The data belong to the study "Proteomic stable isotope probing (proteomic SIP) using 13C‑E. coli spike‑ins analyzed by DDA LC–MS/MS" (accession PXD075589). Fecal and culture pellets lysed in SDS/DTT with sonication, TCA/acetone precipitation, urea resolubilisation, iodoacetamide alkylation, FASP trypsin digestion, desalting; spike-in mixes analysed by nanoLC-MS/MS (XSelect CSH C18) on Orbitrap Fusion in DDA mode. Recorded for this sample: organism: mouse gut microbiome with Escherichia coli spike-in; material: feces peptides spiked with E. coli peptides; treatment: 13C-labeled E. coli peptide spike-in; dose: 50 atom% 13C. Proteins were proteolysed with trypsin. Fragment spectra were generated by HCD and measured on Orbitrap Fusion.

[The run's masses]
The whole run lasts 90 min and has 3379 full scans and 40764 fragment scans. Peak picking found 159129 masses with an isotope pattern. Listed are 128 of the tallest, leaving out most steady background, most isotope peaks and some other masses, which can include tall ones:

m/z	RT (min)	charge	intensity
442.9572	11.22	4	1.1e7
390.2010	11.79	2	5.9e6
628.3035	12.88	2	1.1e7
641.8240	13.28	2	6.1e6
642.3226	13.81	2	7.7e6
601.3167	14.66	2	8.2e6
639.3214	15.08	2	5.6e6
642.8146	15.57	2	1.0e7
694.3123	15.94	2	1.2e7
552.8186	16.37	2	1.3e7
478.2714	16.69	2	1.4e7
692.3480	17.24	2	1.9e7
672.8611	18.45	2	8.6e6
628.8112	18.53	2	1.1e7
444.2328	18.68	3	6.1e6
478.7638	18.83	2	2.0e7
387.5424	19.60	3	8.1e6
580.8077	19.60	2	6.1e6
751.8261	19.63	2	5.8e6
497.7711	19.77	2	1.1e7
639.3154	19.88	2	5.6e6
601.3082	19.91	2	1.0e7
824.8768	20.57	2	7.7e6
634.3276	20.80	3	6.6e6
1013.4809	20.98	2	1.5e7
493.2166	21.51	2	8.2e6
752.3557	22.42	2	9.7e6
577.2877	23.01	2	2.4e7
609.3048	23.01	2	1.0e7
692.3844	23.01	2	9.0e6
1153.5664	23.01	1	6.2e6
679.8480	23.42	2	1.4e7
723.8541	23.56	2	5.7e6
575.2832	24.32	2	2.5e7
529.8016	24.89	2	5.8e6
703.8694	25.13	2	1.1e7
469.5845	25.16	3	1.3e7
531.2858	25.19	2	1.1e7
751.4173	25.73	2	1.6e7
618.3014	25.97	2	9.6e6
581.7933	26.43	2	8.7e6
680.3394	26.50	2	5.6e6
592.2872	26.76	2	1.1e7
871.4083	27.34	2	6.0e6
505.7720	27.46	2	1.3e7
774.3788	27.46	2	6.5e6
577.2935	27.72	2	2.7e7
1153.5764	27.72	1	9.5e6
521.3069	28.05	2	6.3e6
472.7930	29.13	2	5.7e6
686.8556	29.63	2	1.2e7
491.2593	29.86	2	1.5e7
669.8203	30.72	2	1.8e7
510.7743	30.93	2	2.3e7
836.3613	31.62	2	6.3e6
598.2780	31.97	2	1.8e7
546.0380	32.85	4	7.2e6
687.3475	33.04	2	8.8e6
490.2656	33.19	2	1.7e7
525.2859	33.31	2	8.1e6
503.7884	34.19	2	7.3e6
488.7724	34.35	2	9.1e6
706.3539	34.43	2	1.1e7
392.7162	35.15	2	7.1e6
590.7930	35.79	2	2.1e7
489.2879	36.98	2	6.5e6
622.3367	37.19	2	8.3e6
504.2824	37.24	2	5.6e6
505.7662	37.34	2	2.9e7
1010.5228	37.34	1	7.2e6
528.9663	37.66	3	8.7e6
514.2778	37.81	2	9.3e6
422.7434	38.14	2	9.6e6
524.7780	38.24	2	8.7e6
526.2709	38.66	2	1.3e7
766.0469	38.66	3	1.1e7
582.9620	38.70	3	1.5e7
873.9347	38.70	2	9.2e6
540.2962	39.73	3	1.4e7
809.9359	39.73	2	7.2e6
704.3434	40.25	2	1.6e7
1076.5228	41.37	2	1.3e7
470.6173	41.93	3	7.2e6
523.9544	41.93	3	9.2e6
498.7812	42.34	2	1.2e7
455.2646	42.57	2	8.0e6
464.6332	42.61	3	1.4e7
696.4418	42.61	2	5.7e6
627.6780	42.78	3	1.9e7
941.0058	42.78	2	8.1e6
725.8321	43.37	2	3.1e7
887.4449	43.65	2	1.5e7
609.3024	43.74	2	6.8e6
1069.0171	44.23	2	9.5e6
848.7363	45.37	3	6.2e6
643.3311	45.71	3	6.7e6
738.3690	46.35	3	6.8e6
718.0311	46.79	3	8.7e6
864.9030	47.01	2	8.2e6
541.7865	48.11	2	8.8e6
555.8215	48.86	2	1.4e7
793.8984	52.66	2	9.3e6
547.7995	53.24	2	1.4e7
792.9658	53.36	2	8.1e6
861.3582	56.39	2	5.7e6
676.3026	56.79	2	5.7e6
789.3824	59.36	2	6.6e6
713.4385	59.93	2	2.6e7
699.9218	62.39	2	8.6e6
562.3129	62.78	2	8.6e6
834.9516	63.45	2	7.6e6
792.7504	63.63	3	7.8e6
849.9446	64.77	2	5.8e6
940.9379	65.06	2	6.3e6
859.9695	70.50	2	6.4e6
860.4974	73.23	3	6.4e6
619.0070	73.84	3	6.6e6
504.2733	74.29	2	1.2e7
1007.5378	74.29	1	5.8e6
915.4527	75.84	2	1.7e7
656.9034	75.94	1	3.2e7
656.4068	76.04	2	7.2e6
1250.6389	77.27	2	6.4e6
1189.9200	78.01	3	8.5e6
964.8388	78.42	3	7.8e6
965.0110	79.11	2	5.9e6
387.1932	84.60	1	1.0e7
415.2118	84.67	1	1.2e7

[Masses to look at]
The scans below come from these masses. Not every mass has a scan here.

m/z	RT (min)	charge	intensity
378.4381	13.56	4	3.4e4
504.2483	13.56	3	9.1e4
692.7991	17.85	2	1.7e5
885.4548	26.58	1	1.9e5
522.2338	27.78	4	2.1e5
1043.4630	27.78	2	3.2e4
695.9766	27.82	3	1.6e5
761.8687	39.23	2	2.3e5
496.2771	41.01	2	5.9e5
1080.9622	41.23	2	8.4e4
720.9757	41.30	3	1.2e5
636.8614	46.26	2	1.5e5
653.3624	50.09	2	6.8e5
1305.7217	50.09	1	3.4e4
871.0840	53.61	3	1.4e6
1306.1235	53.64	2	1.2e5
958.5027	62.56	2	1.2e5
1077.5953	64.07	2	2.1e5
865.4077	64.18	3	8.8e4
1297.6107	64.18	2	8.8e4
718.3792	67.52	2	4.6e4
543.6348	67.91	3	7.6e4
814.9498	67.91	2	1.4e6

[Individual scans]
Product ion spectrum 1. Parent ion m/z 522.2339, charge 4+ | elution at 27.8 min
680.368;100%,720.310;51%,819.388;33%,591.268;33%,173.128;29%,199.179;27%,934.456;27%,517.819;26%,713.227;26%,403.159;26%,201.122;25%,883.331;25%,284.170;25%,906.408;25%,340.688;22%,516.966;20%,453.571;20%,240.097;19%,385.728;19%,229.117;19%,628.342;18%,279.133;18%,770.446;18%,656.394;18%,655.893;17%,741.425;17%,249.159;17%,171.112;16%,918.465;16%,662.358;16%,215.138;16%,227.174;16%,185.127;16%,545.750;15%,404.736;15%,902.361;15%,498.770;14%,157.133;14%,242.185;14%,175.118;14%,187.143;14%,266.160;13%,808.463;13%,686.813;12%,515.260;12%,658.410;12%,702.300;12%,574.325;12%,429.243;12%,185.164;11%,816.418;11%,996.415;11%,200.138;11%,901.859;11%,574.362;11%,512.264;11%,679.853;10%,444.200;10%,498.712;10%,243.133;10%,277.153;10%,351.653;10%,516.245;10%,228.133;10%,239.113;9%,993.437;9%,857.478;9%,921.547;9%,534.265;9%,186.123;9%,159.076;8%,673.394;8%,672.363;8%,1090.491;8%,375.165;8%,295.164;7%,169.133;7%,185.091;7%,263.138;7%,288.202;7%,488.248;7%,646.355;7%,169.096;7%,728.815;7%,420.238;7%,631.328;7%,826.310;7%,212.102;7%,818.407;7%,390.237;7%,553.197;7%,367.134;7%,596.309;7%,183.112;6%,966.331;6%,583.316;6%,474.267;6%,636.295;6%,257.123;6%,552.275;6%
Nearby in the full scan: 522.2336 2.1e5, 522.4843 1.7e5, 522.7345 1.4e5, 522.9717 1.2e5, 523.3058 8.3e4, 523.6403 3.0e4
Fragment ions:
284.17 y2
444.20 y3
591.27 y4
720.31 y5
906.41 y7
993.44 y8
1090.49 y9
545.75 y9 2+
728.82 y13 2+
901.86 y16 2+
171.11 b2
996.42 b10
498.71 b10 2+
266.16 y2-H2O
702.30 y5-H2O
351.65 y5-H2O 2+
902.36 y16 2+ 13C
Potential peptides:
- LGIC[+57.0215]GEHGGDPSSVEFC[+57.0215]HK: 0.99
Apparently also in the isolation window: LASPVTLNAR, 2+, precursor 521.31. Ions: y1 175.12, b2 185.13, y5 574.33, y6 673.39, y7 770.45, y8 857.48

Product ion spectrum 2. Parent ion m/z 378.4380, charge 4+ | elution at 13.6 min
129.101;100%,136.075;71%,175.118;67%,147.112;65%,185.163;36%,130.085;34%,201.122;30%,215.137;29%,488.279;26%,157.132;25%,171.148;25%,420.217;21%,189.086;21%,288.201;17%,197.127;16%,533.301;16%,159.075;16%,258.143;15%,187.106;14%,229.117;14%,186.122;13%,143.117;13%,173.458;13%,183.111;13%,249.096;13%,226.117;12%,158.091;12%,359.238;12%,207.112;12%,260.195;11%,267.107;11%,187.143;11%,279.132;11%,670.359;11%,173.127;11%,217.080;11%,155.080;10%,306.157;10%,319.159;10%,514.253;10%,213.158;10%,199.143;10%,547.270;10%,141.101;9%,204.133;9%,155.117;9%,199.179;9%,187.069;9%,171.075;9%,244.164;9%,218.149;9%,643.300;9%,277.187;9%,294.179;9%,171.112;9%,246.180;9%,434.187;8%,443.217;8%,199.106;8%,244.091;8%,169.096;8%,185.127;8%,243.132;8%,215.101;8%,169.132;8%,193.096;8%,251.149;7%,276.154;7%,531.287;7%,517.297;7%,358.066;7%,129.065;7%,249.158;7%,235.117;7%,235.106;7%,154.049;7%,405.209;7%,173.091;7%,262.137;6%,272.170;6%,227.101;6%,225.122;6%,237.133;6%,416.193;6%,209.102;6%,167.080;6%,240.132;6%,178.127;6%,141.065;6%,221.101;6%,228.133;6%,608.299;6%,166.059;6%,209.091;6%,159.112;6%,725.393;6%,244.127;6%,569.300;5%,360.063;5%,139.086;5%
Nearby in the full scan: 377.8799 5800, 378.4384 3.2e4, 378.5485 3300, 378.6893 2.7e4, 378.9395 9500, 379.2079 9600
Fragment ions:
175.12 y1
306.16 y2
443.22 y3
514.25 y4
643.30 y5
215.10 y5 3+
243.13 b2
158.09 y1-NH3
225.12 b2-H2O
215.14 a2
Potential peptides:
- IEPGKDVEEAHMR: 0.90

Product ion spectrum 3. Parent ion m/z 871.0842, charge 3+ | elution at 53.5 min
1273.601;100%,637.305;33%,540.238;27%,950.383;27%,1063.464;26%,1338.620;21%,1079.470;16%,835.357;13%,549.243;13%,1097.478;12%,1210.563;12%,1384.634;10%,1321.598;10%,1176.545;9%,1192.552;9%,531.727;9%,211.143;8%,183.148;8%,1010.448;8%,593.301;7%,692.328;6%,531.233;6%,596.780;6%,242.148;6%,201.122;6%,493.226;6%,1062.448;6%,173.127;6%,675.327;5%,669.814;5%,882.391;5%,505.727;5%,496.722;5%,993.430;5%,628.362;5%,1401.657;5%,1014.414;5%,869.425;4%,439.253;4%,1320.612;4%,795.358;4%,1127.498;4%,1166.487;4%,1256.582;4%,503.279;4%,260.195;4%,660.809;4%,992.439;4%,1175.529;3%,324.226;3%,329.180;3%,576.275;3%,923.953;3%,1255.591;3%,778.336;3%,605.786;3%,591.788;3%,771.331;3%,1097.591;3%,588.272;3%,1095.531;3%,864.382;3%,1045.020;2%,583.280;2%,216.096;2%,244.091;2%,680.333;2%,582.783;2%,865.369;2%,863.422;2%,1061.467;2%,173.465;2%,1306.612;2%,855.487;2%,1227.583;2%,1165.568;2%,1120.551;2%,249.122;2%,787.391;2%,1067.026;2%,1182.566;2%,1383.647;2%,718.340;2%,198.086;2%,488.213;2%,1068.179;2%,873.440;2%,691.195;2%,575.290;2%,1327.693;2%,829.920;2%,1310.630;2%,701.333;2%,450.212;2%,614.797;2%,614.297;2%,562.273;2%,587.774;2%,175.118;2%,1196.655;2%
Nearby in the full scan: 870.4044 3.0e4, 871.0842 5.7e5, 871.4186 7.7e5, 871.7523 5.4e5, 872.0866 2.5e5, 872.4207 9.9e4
Fragment ions:
260.20 y2
503.28 y4
675.33 y6
835.36 y7
950.38 y8
1063.46 y9
1176.55 y10
1273.60 y11
637.31 y11 2+
1401.66 y12
701.33 y12 2+
244.09 b2
593.30 b5
680.33 b6
795.36 b7
882.39 b8
1010.45 b9
505.73 b9 2+
1097.48 b10
549.24 b10 2+
1210.56 b11
605.79 b11 2+
1338.62 b12
669.81 b12 2+
718.34 b13 2+
1255.59 y11-H2O
1256.58 y11-NH3
1383.65 y12-H2O
1384.63 y12-NH3
692.33 y12-H2O 2+
575.29 b5-H2O
576.28 b5-NH3
778.34 b7-NH3
864.38 b8-H2O
865.37 b8-NH3
992.44 b9-H2O
993.43 b9-NH3
496.72 b9-H2O 2+
1079.47 b10-H2O
540.24 b10-H2O 2+
1192.55 b11-H2O
596.78 b11-H2O 2+
1320.61 b12-H2O
1321.60 b12-NH3
660.81 b12-H2O 2+
216.10 a2
329.18 a3
1182.57 a11
1310.63 a12
173.13 internal-SL-CO
183.15 internal-PL-CO
201.12 internal-SL
211.14 internal-PL
242.15 internal-LQ
324.23 internal-PLL
439.25 internal-PLLD
Potential peptides:
- QDLHVSDSQSLQPLLDC[+57.0215]GDNEIK: 0.99

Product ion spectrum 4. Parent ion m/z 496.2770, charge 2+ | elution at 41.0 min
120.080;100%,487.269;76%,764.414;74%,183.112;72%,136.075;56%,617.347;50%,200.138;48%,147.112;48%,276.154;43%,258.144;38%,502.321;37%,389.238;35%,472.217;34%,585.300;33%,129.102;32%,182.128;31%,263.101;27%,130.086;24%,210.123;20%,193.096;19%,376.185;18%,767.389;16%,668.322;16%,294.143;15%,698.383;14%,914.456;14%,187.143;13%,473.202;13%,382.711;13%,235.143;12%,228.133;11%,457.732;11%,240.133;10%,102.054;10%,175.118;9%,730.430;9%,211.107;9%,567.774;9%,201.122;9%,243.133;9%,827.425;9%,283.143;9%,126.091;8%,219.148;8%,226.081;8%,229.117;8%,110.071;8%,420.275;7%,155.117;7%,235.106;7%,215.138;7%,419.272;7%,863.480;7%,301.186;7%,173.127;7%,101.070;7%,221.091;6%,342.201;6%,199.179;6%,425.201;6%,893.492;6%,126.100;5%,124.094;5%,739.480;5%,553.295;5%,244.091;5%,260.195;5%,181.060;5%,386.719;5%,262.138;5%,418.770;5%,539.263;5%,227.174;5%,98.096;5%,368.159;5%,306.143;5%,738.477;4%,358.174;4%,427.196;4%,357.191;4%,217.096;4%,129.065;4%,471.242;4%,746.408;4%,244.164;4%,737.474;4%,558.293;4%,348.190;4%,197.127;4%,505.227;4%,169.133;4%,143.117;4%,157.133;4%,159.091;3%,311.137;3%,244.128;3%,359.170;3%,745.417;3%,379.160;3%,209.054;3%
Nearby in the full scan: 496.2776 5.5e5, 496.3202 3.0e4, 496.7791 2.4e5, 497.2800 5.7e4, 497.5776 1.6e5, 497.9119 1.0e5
Fragment ions:
147.11 y1
260.20 y2
502.32 y4
617.35 y5
764.41 y6
382.71 y6 2+
863.48 y7
228.13 b2
129.10 y1-H2O
130.09 y1-NH3
746.41 y6-H2O
210.12 b2-H2O
211.11 b2-NH3
357.19 b3-H2O
358.17 b3-NH3
472.22 b4-H2O
473.20 b4-NH3
827.43 b7-H2O
101.07 a1
200.14 a2
487.27 precursor-H2O 2+
199.18 internal-LL-CO
215.14 internal-EL-CO
227.17 internal-LL
235.11 internal-FD-CO
243.13 internal-EL
263.10 internal-FD
471.24 internal-DELL
505.23 internal-FDEL
102.05 Imm-E
120.08 Imm-F
Potential peptides:
- QVFDELLK: 0.80
- QVFDLELK: 0.15
Two adjacent residues could be the other way round.

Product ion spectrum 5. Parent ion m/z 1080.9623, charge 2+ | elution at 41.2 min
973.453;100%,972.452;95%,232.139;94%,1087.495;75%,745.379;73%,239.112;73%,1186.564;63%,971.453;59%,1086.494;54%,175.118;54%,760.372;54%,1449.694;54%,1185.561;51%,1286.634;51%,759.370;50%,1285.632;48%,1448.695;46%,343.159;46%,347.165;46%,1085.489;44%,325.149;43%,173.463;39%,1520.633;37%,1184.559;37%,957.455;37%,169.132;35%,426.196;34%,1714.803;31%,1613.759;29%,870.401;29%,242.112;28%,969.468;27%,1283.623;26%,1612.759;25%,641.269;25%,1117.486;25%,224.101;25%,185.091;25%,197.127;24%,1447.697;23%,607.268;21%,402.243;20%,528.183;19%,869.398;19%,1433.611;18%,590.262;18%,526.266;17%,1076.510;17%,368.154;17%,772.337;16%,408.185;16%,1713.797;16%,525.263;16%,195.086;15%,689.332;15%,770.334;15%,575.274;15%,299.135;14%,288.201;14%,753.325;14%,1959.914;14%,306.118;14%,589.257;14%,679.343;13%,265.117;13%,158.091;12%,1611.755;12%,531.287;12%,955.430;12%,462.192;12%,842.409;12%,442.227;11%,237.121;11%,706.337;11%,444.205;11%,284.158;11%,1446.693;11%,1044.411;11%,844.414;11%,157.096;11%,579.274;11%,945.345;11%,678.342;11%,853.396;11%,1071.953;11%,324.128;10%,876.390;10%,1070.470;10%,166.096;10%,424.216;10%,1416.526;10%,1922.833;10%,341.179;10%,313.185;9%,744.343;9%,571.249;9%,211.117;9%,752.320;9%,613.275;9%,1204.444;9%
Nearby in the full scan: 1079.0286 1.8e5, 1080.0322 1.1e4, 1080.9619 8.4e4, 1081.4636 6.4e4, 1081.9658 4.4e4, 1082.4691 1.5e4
Fragment ions:
175.12 y1
232.14 y2
347.17 y3
462.19 y4
575.27 y5
745.38 y7
957.46 y9
1117.49 y10
1433.61 y13
1520.63 y14
239.11 b2
368.15 b3
528.18 b4
641.27 b5
945.35 b8
1044.41 b9
1204.44 b10
1416.53 b12
158.09 y1-NH3
211.12 a2
613.28 a5
1071.95 precursor-H2O 2+
Potential peptides:
- HTEC[+57.0215]ISGC[+57.0215]VC[+57.0215]PDGLLDDGR: 0.99

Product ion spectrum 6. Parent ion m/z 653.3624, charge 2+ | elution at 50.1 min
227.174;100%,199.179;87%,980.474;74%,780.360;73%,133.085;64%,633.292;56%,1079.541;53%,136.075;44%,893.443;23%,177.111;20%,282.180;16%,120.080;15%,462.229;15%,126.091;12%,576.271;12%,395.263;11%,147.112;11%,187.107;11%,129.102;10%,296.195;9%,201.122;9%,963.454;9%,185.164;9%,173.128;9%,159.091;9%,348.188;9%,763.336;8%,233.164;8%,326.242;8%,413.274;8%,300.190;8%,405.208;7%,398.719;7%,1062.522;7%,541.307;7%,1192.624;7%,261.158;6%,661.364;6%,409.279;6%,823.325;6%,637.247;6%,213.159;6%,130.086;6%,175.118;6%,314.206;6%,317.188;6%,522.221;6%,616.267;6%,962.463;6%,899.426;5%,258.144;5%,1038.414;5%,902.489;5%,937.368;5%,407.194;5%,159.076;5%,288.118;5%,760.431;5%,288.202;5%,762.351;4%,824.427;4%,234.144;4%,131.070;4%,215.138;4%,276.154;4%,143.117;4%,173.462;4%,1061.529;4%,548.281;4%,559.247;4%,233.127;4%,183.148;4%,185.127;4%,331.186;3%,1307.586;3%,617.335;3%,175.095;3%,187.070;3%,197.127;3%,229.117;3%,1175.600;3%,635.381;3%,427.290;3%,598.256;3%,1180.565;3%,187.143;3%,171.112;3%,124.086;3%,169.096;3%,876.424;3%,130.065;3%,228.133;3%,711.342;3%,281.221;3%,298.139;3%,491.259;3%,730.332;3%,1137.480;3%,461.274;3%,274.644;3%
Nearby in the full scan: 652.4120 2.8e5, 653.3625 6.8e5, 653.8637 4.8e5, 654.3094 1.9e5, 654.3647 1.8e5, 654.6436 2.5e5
Fragment ions:
147.11 y1
234.14 y2
348.19 y3
405.21 y4
462.23 y5
576.27 y6
633.29 y7
780.36 y8
893.44 y9
980.47 y10
1079.54 y11
1192.62 y12
227.17 b2
326.24 b3
413.27 b4
129.10 y1-H2O
130.09 y1-NH3
559.25 y6-NH3
616.27 y7-NH3
762.35 y8-H2O
763.34 y8-NH3
876.42 y9-NH3
962.46 y10-H2O
963.45 y10-NH3
1061.53 y11-H2O
1062.52 y11-NH3
1175.60 y12-NH3
395.26 b4-H2O
199.18 a2
169.10 internal-VS-H2O
173.13 internal-SL-CO
185.16 internal-LV-CO
187.11 internal-VS
201.12 internal-SL
213.16 internal-LV
233.16 internal-LF-CO
261.16 internal-LF
282.18 internal-LVS-H2O
300.19 internal-LVS
120.08 Imm-F
Potential peptides:
- ILVSLFGNGGNSK: 0.99

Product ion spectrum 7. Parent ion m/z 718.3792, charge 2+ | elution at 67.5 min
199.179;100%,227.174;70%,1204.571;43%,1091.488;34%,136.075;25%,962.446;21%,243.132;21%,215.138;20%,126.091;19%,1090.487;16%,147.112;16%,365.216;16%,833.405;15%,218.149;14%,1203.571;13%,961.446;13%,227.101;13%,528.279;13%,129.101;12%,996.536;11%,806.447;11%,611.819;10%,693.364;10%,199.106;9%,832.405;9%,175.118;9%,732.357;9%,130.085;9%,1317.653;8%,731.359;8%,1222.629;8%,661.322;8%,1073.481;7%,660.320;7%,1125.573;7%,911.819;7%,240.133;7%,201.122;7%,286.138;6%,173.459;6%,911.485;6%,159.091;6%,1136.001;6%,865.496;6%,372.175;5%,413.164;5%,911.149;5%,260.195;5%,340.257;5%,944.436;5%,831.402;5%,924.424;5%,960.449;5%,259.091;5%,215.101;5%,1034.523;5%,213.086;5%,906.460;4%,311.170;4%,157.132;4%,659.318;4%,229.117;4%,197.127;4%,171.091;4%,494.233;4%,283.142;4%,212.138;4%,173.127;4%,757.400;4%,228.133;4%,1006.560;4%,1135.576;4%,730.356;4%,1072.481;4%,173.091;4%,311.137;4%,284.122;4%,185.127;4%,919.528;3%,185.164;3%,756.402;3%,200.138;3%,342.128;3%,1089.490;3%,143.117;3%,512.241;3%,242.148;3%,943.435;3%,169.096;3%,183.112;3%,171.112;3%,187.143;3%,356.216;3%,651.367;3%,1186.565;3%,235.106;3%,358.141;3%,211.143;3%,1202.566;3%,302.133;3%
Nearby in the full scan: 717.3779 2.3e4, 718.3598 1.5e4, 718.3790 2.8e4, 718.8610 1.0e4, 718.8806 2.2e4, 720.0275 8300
Fragment ions:
147.11 y1
260.20 y2
651.37 y5
865.50 y7
996.54 y8
1125.57 y9
1222.63 y10
611.82 y10 2+
311.17 b4
129.10 y1-H2O
130.09 y1-NH3
136.08 Imm-Y
Potential peptides:
- GGVPEMTLEYVLK: 0.90

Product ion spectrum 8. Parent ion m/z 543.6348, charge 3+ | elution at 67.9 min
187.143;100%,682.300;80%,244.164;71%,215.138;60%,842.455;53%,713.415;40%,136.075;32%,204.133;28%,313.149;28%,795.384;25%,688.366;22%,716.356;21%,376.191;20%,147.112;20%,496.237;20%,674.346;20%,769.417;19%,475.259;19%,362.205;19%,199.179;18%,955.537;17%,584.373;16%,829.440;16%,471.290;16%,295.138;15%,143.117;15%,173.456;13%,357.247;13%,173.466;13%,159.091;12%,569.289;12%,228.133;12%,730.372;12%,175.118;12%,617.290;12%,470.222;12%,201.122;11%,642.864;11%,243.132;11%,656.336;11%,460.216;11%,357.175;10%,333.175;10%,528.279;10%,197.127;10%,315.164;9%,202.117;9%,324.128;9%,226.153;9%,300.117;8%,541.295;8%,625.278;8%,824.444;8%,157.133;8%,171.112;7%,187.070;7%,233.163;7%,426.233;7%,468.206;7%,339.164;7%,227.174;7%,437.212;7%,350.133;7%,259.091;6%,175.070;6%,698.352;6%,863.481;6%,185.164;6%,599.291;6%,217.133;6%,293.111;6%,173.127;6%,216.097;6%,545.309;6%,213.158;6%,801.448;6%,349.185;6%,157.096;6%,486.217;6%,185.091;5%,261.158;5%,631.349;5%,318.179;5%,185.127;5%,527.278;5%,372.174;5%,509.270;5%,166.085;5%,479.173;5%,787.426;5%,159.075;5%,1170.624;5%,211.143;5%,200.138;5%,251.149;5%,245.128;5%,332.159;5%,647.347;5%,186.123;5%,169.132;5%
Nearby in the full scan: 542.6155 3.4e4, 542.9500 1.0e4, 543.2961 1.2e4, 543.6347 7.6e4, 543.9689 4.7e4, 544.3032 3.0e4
Fragment ions:
147.11 y1
244.16 y2
357.25 y3
471.29 y4
584.37 y5
713.42 y6
842.46 y7
955.54 y8
1170.62 y10
215.14 b2
362.21 b3
674.35 b6
787.43 b7
226.15 y2-H2O
824.44 y7-H2O
197.13 b2-H2O
528.28 b5-H2O
656.34 b6-H2O
769.42 b7-H2O
187.14 a2
295.14 internal-PSQ-H2O
313.15 internal-PSQ
332.16 internal-FPS
339.16 internal-ELN-H2O
357.18 internal-ELN
372.17 internal-IEE
426.23 internal-PSQI
460.22 internal-FPSQ
486.22 internal-EELN
Potential peptides:
- TLFPSQIEELNLPK: 0.99

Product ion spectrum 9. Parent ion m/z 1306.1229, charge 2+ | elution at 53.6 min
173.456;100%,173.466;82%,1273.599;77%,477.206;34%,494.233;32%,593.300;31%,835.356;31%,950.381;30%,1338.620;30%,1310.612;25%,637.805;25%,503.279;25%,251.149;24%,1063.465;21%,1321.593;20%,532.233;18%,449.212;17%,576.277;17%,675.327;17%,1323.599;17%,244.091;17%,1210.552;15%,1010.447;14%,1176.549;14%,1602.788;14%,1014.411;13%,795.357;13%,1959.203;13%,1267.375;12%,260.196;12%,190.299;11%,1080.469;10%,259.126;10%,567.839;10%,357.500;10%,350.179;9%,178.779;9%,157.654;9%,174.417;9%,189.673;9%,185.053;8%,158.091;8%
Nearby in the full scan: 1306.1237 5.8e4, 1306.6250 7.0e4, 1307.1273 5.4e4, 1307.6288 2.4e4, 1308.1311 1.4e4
The same neutral mass as scan 3, in a different charge state and at about the same time. Shared peaks include that scan's y2, y4, y6, y7, y8, y9, y10 and y11.
Fragment ions:
260.20 y2
503.28 y4
675.33 y6
835.36 y7
950.38 y8
1063.47 y9
1176.55 y10
1273.60 y11
244.09 b2
494.23 b4
593.30 b5
795.36 b7
1010.45 b9
1210.55 b11
1338.62 b12
477.21 b4-NH3
576.28 b5-NH3
1321.59 b12-NH3
251.15 internal-LH
Potential peptides:
- QDLHVSDSQSLQPLLDC[+57.0215]GDNEIK: 0.99

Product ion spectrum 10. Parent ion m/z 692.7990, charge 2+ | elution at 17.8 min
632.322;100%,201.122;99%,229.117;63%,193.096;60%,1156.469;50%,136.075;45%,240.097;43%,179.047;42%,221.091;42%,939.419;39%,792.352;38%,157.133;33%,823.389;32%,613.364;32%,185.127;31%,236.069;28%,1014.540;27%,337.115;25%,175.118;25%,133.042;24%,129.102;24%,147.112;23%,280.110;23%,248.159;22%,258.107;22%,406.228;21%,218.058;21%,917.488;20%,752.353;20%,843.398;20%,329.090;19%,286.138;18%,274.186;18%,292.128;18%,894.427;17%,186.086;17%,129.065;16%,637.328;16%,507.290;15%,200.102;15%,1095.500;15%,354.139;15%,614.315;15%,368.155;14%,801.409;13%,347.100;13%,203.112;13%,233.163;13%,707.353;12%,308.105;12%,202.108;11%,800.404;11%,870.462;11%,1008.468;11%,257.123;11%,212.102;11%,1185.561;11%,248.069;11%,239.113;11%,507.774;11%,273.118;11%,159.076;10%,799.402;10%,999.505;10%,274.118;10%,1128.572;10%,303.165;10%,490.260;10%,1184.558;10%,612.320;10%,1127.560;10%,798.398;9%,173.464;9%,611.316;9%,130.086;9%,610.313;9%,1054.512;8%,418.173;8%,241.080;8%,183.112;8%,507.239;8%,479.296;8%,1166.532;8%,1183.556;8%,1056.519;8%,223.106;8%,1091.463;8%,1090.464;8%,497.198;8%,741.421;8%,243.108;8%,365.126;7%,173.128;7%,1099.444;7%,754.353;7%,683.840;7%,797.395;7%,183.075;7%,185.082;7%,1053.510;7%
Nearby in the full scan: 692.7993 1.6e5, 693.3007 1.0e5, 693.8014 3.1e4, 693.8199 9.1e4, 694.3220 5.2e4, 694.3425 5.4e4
Fragment ions:
147.11 y1
248.16 y2
406.23 y4
632.32 y6
792.35 y7
939.42 y8
1099.44 y9
1156.47 y10
229.12 b2
286.14 b3
129.10 y1-H2O
130.09 y1-NH3
614.32 y6-H2O
201.12 a2
329.09 internal-EGC[+57.0215]-H2O
347.10 internal-EGC[+57.0215]
365.13 internal-GC[+57.0215]F
133.04 Imm-C(cam)
Potential peptides:
- VEGC[+57.0215]FC[+57.0215]PEGTTK: 0.99

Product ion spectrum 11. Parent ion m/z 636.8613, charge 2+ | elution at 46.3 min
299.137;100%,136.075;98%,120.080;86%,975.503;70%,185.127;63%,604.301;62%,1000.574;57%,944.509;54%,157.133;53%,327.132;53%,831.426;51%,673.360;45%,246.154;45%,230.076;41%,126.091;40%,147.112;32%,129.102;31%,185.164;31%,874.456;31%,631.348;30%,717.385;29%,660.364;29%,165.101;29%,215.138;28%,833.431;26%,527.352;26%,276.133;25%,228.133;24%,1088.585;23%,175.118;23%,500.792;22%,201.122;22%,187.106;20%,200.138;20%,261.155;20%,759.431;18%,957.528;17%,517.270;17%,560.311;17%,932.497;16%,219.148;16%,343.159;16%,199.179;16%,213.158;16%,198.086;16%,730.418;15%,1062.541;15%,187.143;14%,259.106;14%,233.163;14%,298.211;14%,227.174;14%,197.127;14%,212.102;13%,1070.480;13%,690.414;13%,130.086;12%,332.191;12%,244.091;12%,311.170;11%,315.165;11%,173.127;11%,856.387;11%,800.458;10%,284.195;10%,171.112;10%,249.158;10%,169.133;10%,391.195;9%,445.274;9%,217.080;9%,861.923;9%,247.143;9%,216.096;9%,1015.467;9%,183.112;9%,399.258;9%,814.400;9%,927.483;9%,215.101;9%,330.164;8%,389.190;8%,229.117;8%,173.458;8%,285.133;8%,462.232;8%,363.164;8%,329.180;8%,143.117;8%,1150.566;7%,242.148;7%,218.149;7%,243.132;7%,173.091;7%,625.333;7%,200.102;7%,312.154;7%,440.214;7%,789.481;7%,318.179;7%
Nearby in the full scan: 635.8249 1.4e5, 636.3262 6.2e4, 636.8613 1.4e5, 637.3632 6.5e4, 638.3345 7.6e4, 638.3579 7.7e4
Fragment ions:
147.11 y1
261.16 y2
332.19 y3
445.27 y4
660.36 y6
759.43 y7
874.46 y8
975.50 y9
1088.59 y10
185.13 b2
298.21 b3
399.26 b4
129.10 y1-H2O
130.09 y1-NH3
315.17 y3-NH3
157.13 a2
Potential peptides:
- ALITDVSQLANK: 0.99

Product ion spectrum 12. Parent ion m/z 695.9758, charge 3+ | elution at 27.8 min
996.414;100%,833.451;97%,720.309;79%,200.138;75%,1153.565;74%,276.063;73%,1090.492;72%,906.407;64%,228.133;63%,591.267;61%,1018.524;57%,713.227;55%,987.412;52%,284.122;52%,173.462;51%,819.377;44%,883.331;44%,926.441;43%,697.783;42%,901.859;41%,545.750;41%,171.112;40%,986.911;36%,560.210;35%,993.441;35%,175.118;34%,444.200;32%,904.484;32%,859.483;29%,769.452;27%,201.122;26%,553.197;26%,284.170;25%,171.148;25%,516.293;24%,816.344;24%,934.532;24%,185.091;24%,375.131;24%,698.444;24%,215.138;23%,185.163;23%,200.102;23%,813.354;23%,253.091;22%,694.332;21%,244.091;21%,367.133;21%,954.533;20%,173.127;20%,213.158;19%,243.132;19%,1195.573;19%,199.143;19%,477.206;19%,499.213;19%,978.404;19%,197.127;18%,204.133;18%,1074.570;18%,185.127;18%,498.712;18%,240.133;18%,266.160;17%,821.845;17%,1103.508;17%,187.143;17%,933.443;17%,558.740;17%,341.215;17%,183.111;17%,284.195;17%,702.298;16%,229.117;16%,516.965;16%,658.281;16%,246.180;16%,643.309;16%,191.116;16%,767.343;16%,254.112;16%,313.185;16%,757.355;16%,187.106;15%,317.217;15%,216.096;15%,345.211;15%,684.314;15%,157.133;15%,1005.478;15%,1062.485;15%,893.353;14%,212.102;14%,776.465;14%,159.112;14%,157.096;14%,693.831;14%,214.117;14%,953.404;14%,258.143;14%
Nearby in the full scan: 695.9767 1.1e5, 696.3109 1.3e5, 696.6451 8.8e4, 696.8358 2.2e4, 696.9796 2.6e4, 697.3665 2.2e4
Same neutral mass as scan 1, in a different charge state and at about the same time. Shared peaks include scan 1's y3, y4, y5, y7, y8, y9, y9 2+ and y16 2+.
Fragment ions:
284.17 y2
444.20 y3
591.27 y4
720.31 y5
819.38 y6
906.41 y7
993.44 y8
1090.49 y9
545.75 y9 2+
821.85 y15 2+
901.86 y16 2+
986.91 y18 2+
658.28 y18 3+
171.11 b2
284.20 b3
767.34 b7
996.41 b10
498.71 b10 2+
266.16 y2-H2O
702.30 y5-H2O
893.35 y16-NH3 2+
978.40 b10-H2O
367.13 internal-HGGD
499.21 b10 2+ 13C
987.41 y18 2+ 13C
Potential peptides:
- LGIC[+57.0215]GEHGGDPSSVEFC[+57.0215]HK: 0.99

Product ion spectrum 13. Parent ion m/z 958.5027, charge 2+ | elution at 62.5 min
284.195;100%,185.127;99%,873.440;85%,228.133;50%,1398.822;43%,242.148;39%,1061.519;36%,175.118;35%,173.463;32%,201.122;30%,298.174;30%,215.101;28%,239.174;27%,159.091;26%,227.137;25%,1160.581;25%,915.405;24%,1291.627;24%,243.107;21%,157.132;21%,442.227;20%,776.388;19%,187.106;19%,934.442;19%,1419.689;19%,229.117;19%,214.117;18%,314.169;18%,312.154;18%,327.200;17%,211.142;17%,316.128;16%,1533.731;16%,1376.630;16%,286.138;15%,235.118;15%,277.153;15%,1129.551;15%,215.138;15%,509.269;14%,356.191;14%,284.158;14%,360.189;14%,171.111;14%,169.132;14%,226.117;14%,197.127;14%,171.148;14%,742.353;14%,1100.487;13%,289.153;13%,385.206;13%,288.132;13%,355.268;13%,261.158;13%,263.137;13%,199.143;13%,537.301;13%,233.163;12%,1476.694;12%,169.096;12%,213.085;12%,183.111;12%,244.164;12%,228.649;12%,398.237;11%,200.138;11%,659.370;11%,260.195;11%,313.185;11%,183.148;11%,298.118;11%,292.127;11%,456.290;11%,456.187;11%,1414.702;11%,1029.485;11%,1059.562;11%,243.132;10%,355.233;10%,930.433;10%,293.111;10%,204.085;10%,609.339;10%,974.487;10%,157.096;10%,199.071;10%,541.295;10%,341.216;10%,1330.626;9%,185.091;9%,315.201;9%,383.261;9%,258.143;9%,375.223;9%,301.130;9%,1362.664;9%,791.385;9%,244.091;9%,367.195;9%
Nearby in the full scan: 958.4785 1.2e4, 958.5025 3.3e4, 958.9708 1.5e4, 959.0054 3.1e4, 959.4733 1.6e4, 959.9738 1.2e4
Fragment ions:
776.39 y7
873.44 y8
974.49 y9
1061.52 y10
1160.58 y11
1291.63 y12
1362.66 y13
1419.69 y14
1533.73 y15
185.13 b2
284.20 b3
383.26 b4
537.30 b6-NH3
157.13 a2
355.27 a4
243.11 internal-NGA
258.14 internal-SGL
286.14 internal-STP
313.19 internal-VVN
385.21 internal-VSTP
Potential peptides:
- LAVVNGAMVSTPHYSSGLL: 0.99

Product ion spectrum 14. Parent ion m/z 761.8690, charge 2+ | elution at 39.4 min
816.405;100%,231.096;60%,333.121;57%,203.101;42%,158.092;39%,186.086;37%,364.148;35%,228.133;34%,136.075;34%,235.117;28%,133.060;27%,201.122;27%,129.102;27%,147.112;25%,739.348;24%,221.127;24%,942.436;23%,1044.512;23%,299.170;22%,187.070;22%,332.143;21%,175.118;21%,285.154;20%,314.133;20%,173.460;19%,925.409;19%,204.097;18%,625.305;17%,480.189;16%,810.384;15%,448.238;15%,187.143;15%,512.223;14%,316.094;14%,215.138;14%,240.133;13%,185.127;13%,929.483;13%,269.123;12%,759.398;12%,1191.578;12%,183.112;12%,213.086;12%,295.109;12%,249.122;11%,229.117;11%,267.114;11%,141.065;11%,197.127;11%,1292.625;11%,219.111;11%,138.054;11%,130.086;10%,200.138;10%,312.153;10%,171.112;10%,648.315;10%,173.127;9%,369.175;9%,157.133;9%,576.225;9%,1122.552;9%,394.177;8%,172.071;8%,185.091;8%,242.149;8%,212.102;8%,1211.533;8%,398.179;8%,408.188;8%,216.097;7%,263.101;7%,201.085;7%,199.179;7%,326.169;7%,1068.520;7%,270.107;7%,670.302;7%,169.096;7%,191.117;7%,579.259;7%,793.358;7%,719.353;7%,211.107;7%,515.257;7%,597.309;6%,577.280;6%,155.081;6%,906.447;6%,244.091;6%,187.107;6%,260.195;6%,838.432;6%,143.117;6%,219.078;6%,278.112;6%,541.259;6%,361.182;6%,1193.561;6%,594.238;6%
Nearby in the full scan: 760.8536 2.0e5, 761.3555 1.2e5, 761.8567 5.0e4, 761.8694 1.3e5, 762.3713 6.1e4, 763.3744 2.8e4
Fragment ions:
147.11 y1
448.24 y4
577.28 y5
648.32 y6
719.35 y7
816.41 y8
929.48 y9
1044.51 y10
1191.58 y11
1292.63 y12
231.10 b2
332.14 b3
594.24 b5
129.10 y1-H2O
130.09 y1-NH3
213.09 b2-H2O
314.13 b3-H2O
576.23 b5-H2O
203.10 a2
240.13 internal-PAA
326.17 internal-DLP
364.15 internal-TFD
369.18 internal-PAAE
541.26 internal-PAAETA
Potential peptides:
- TETFDLPAAETAEK: 0.99

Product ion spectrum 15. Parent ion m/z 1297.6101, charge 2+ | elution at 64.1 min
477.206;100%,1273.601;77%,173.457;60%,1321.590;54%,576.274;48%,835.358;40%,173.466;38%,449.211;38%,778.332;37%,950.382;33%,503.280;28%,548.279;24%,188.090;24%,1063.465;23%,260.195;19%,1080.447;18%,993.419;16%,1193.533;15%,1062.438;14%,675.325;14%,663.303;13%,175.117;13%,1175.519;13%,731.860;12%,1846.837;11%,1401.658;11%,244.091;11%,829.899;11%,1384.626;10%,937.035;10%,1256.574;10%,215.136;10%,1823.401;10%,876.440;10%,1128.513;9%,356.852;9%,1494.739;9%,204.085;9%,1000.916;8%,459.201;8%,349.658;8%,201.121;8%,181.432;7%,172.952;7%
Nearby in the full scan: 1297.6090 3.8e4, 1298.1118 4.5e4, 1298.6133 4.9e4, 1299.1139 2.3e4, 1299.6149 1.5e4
Against scan 3, the neutral mass is about 17.03 Da lighter. Recurring here: scan 3's y2, y4, y6, y7, y8, y9, y11 and y12. Moved by the same mass: scan 3's b5 to 576.27, b6 to 663.30, b7 to 778.33, b9 to 993.42, b10 to 1080.45.
Fragment ions:
260.20 y2
503.28 y4
675.33 y6
835.36 y7
950.38 y8
1063.47 y9
1273.60 y11
1401.66 y12
477.21 b4
576.27 b5
663.30 b6
778.33 b7
993.42 b9
1080.45 b10
1193.53 b11
1321.59 b12
1256.57 y11-NH3
1384.63 y12-NH3
1062.44 b10-H2O
1175.52 b11-H2O
449.21 a4
548.28 a5
201.12 internal-SL
244.09 internal-NE
Potential peptides:
- [-17.0265]-QDLHVSDSQSLQPLLDC[+57.0215]GDNEIK: 0.99

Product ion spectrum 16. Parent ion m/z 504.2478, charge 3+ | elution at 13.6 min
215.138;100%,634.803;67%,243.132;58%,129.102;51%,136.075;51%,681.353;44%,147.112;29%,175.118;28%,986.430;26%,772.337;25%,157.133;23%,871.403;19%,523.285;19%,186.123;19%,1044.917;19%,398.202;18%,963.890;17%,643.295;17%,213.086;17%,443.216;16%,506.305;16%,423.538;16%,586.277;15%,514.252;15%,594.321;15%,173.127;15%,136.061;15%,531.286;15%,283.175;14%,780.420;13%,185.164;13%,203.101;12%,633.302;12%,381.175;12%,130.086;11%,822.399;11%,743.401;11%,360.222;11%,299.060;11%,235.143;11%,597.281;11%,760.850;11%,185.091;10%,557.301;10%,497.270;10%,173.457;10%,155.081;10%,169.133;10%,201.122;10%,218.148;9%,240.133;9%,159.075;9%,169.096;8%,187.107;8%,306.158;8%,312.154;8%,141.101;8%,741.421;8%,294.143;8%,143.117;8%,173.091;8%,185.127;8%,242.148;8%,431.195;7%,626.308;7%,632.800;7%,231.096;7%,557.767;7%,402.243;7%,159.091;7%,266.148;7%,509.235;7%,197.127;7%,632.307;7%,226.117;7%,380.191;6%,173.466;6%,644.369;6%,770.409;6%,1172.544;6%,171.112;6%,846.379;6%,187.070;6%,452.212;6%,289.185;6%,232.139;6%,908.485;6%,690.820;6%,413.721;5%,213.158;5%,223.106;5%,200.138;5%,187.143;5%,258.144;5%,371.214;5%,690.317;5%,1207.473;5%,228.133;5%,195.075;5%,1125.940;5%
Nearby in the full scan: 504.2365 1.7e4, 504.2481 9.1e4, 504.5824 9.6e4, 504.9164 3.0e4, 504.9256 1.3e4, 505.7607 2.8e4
The same neutral mass as scan 2, at another charge and at about the same time. The peaks in common include that scan's b2, y1, y2, y3, y4 and y5.
Fragment ions:
175.12 y1
306.16 y2
443.22 y3
514.25 y4
643.30 y5
772.34 y6
871.40 y7
986.43 y8
557.77 y9 2+
586.28 y10 2+
634.80 y11 2+
423.54 y11 3+
243.13 b2
690.32 y12-H2O 2+
312.15 b6-NH3 2+
215.14 a2
283.18 internal-PGK
398.20 internal-PGKD
497.27 internal-PGKDV
626.31 internal-PGKDVE
690.82 y12-H2O 2+ 13C
Potential peptides:
- IEPGKDVEEAHMR: 0.99
Apparently also in the isolation window: QKQEEEPLEVQR, 3+, precursor 504.92. Ions: y3 402.24, y4 531.29, y5 644.37, y6 741.42

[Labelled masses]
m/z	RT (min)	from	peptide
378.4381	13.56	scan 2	IEPGKDVEEAHMR
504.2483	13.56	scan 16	IEPGKDVEEAHMR
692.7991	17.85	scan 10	VEGC[+57.0215]FC[+57.0215]PEGTTK
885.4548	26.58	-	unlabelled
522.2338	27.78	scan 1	LGIC[+57.0215]GEHGGDPSSVEFC[+57.0215]HK
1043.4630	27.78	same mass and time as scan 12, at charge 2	LGIC[+57.0215]GEHGGDPSSVEFC[+57.0215]HK
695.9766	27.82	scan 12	LGIC[+57.0215]GEHGGDPSSVEFC[+57.0215]HK
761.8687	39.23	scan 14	TETFDLPAAETAEK
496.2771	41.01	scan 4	QVFDELLK (uncertain)
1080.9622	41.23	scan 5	HTEC[+57.0215]ISGC[+57.0215]VC[+57.0215]PDGLLDDGR
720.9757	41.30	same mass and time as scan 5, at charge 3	HTEC[+57.0215]ISGC[+57.0215]VC[+57.0215]PDGLLDDGR
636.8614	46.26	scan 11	ALITDVSQLANK
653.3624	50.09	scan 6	ILVSLFGNGGNSK
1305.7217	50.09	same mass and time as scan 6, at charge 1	ILVSLFGNGGNSK
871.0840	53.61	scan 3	QDLHVSDSQSLQPLLDC[+57.0215]GDNEIK
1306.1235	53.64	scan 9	QDLHVSDSQSLQPLLDC[+57.0215]GDNEIK
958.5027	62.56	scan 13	LAVVNGAMVSTPHYSSGLL
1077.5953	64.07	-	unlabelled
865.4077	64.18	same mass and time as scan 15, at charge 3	[-17.0265]-QDLHVSDSQSLQPLLDC[+57.0215]GDNEIK
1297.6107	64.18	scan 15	[-17.0265]-QDLHVSDSQSLQPLLDC[+57.0215]GDNEIK
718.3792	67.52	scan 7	GGVPEMTLEYVLK
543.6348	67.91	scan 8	TLFPSQIEELNLPK
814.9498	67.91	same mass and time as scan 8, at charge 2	TLFPSQIEELNLPK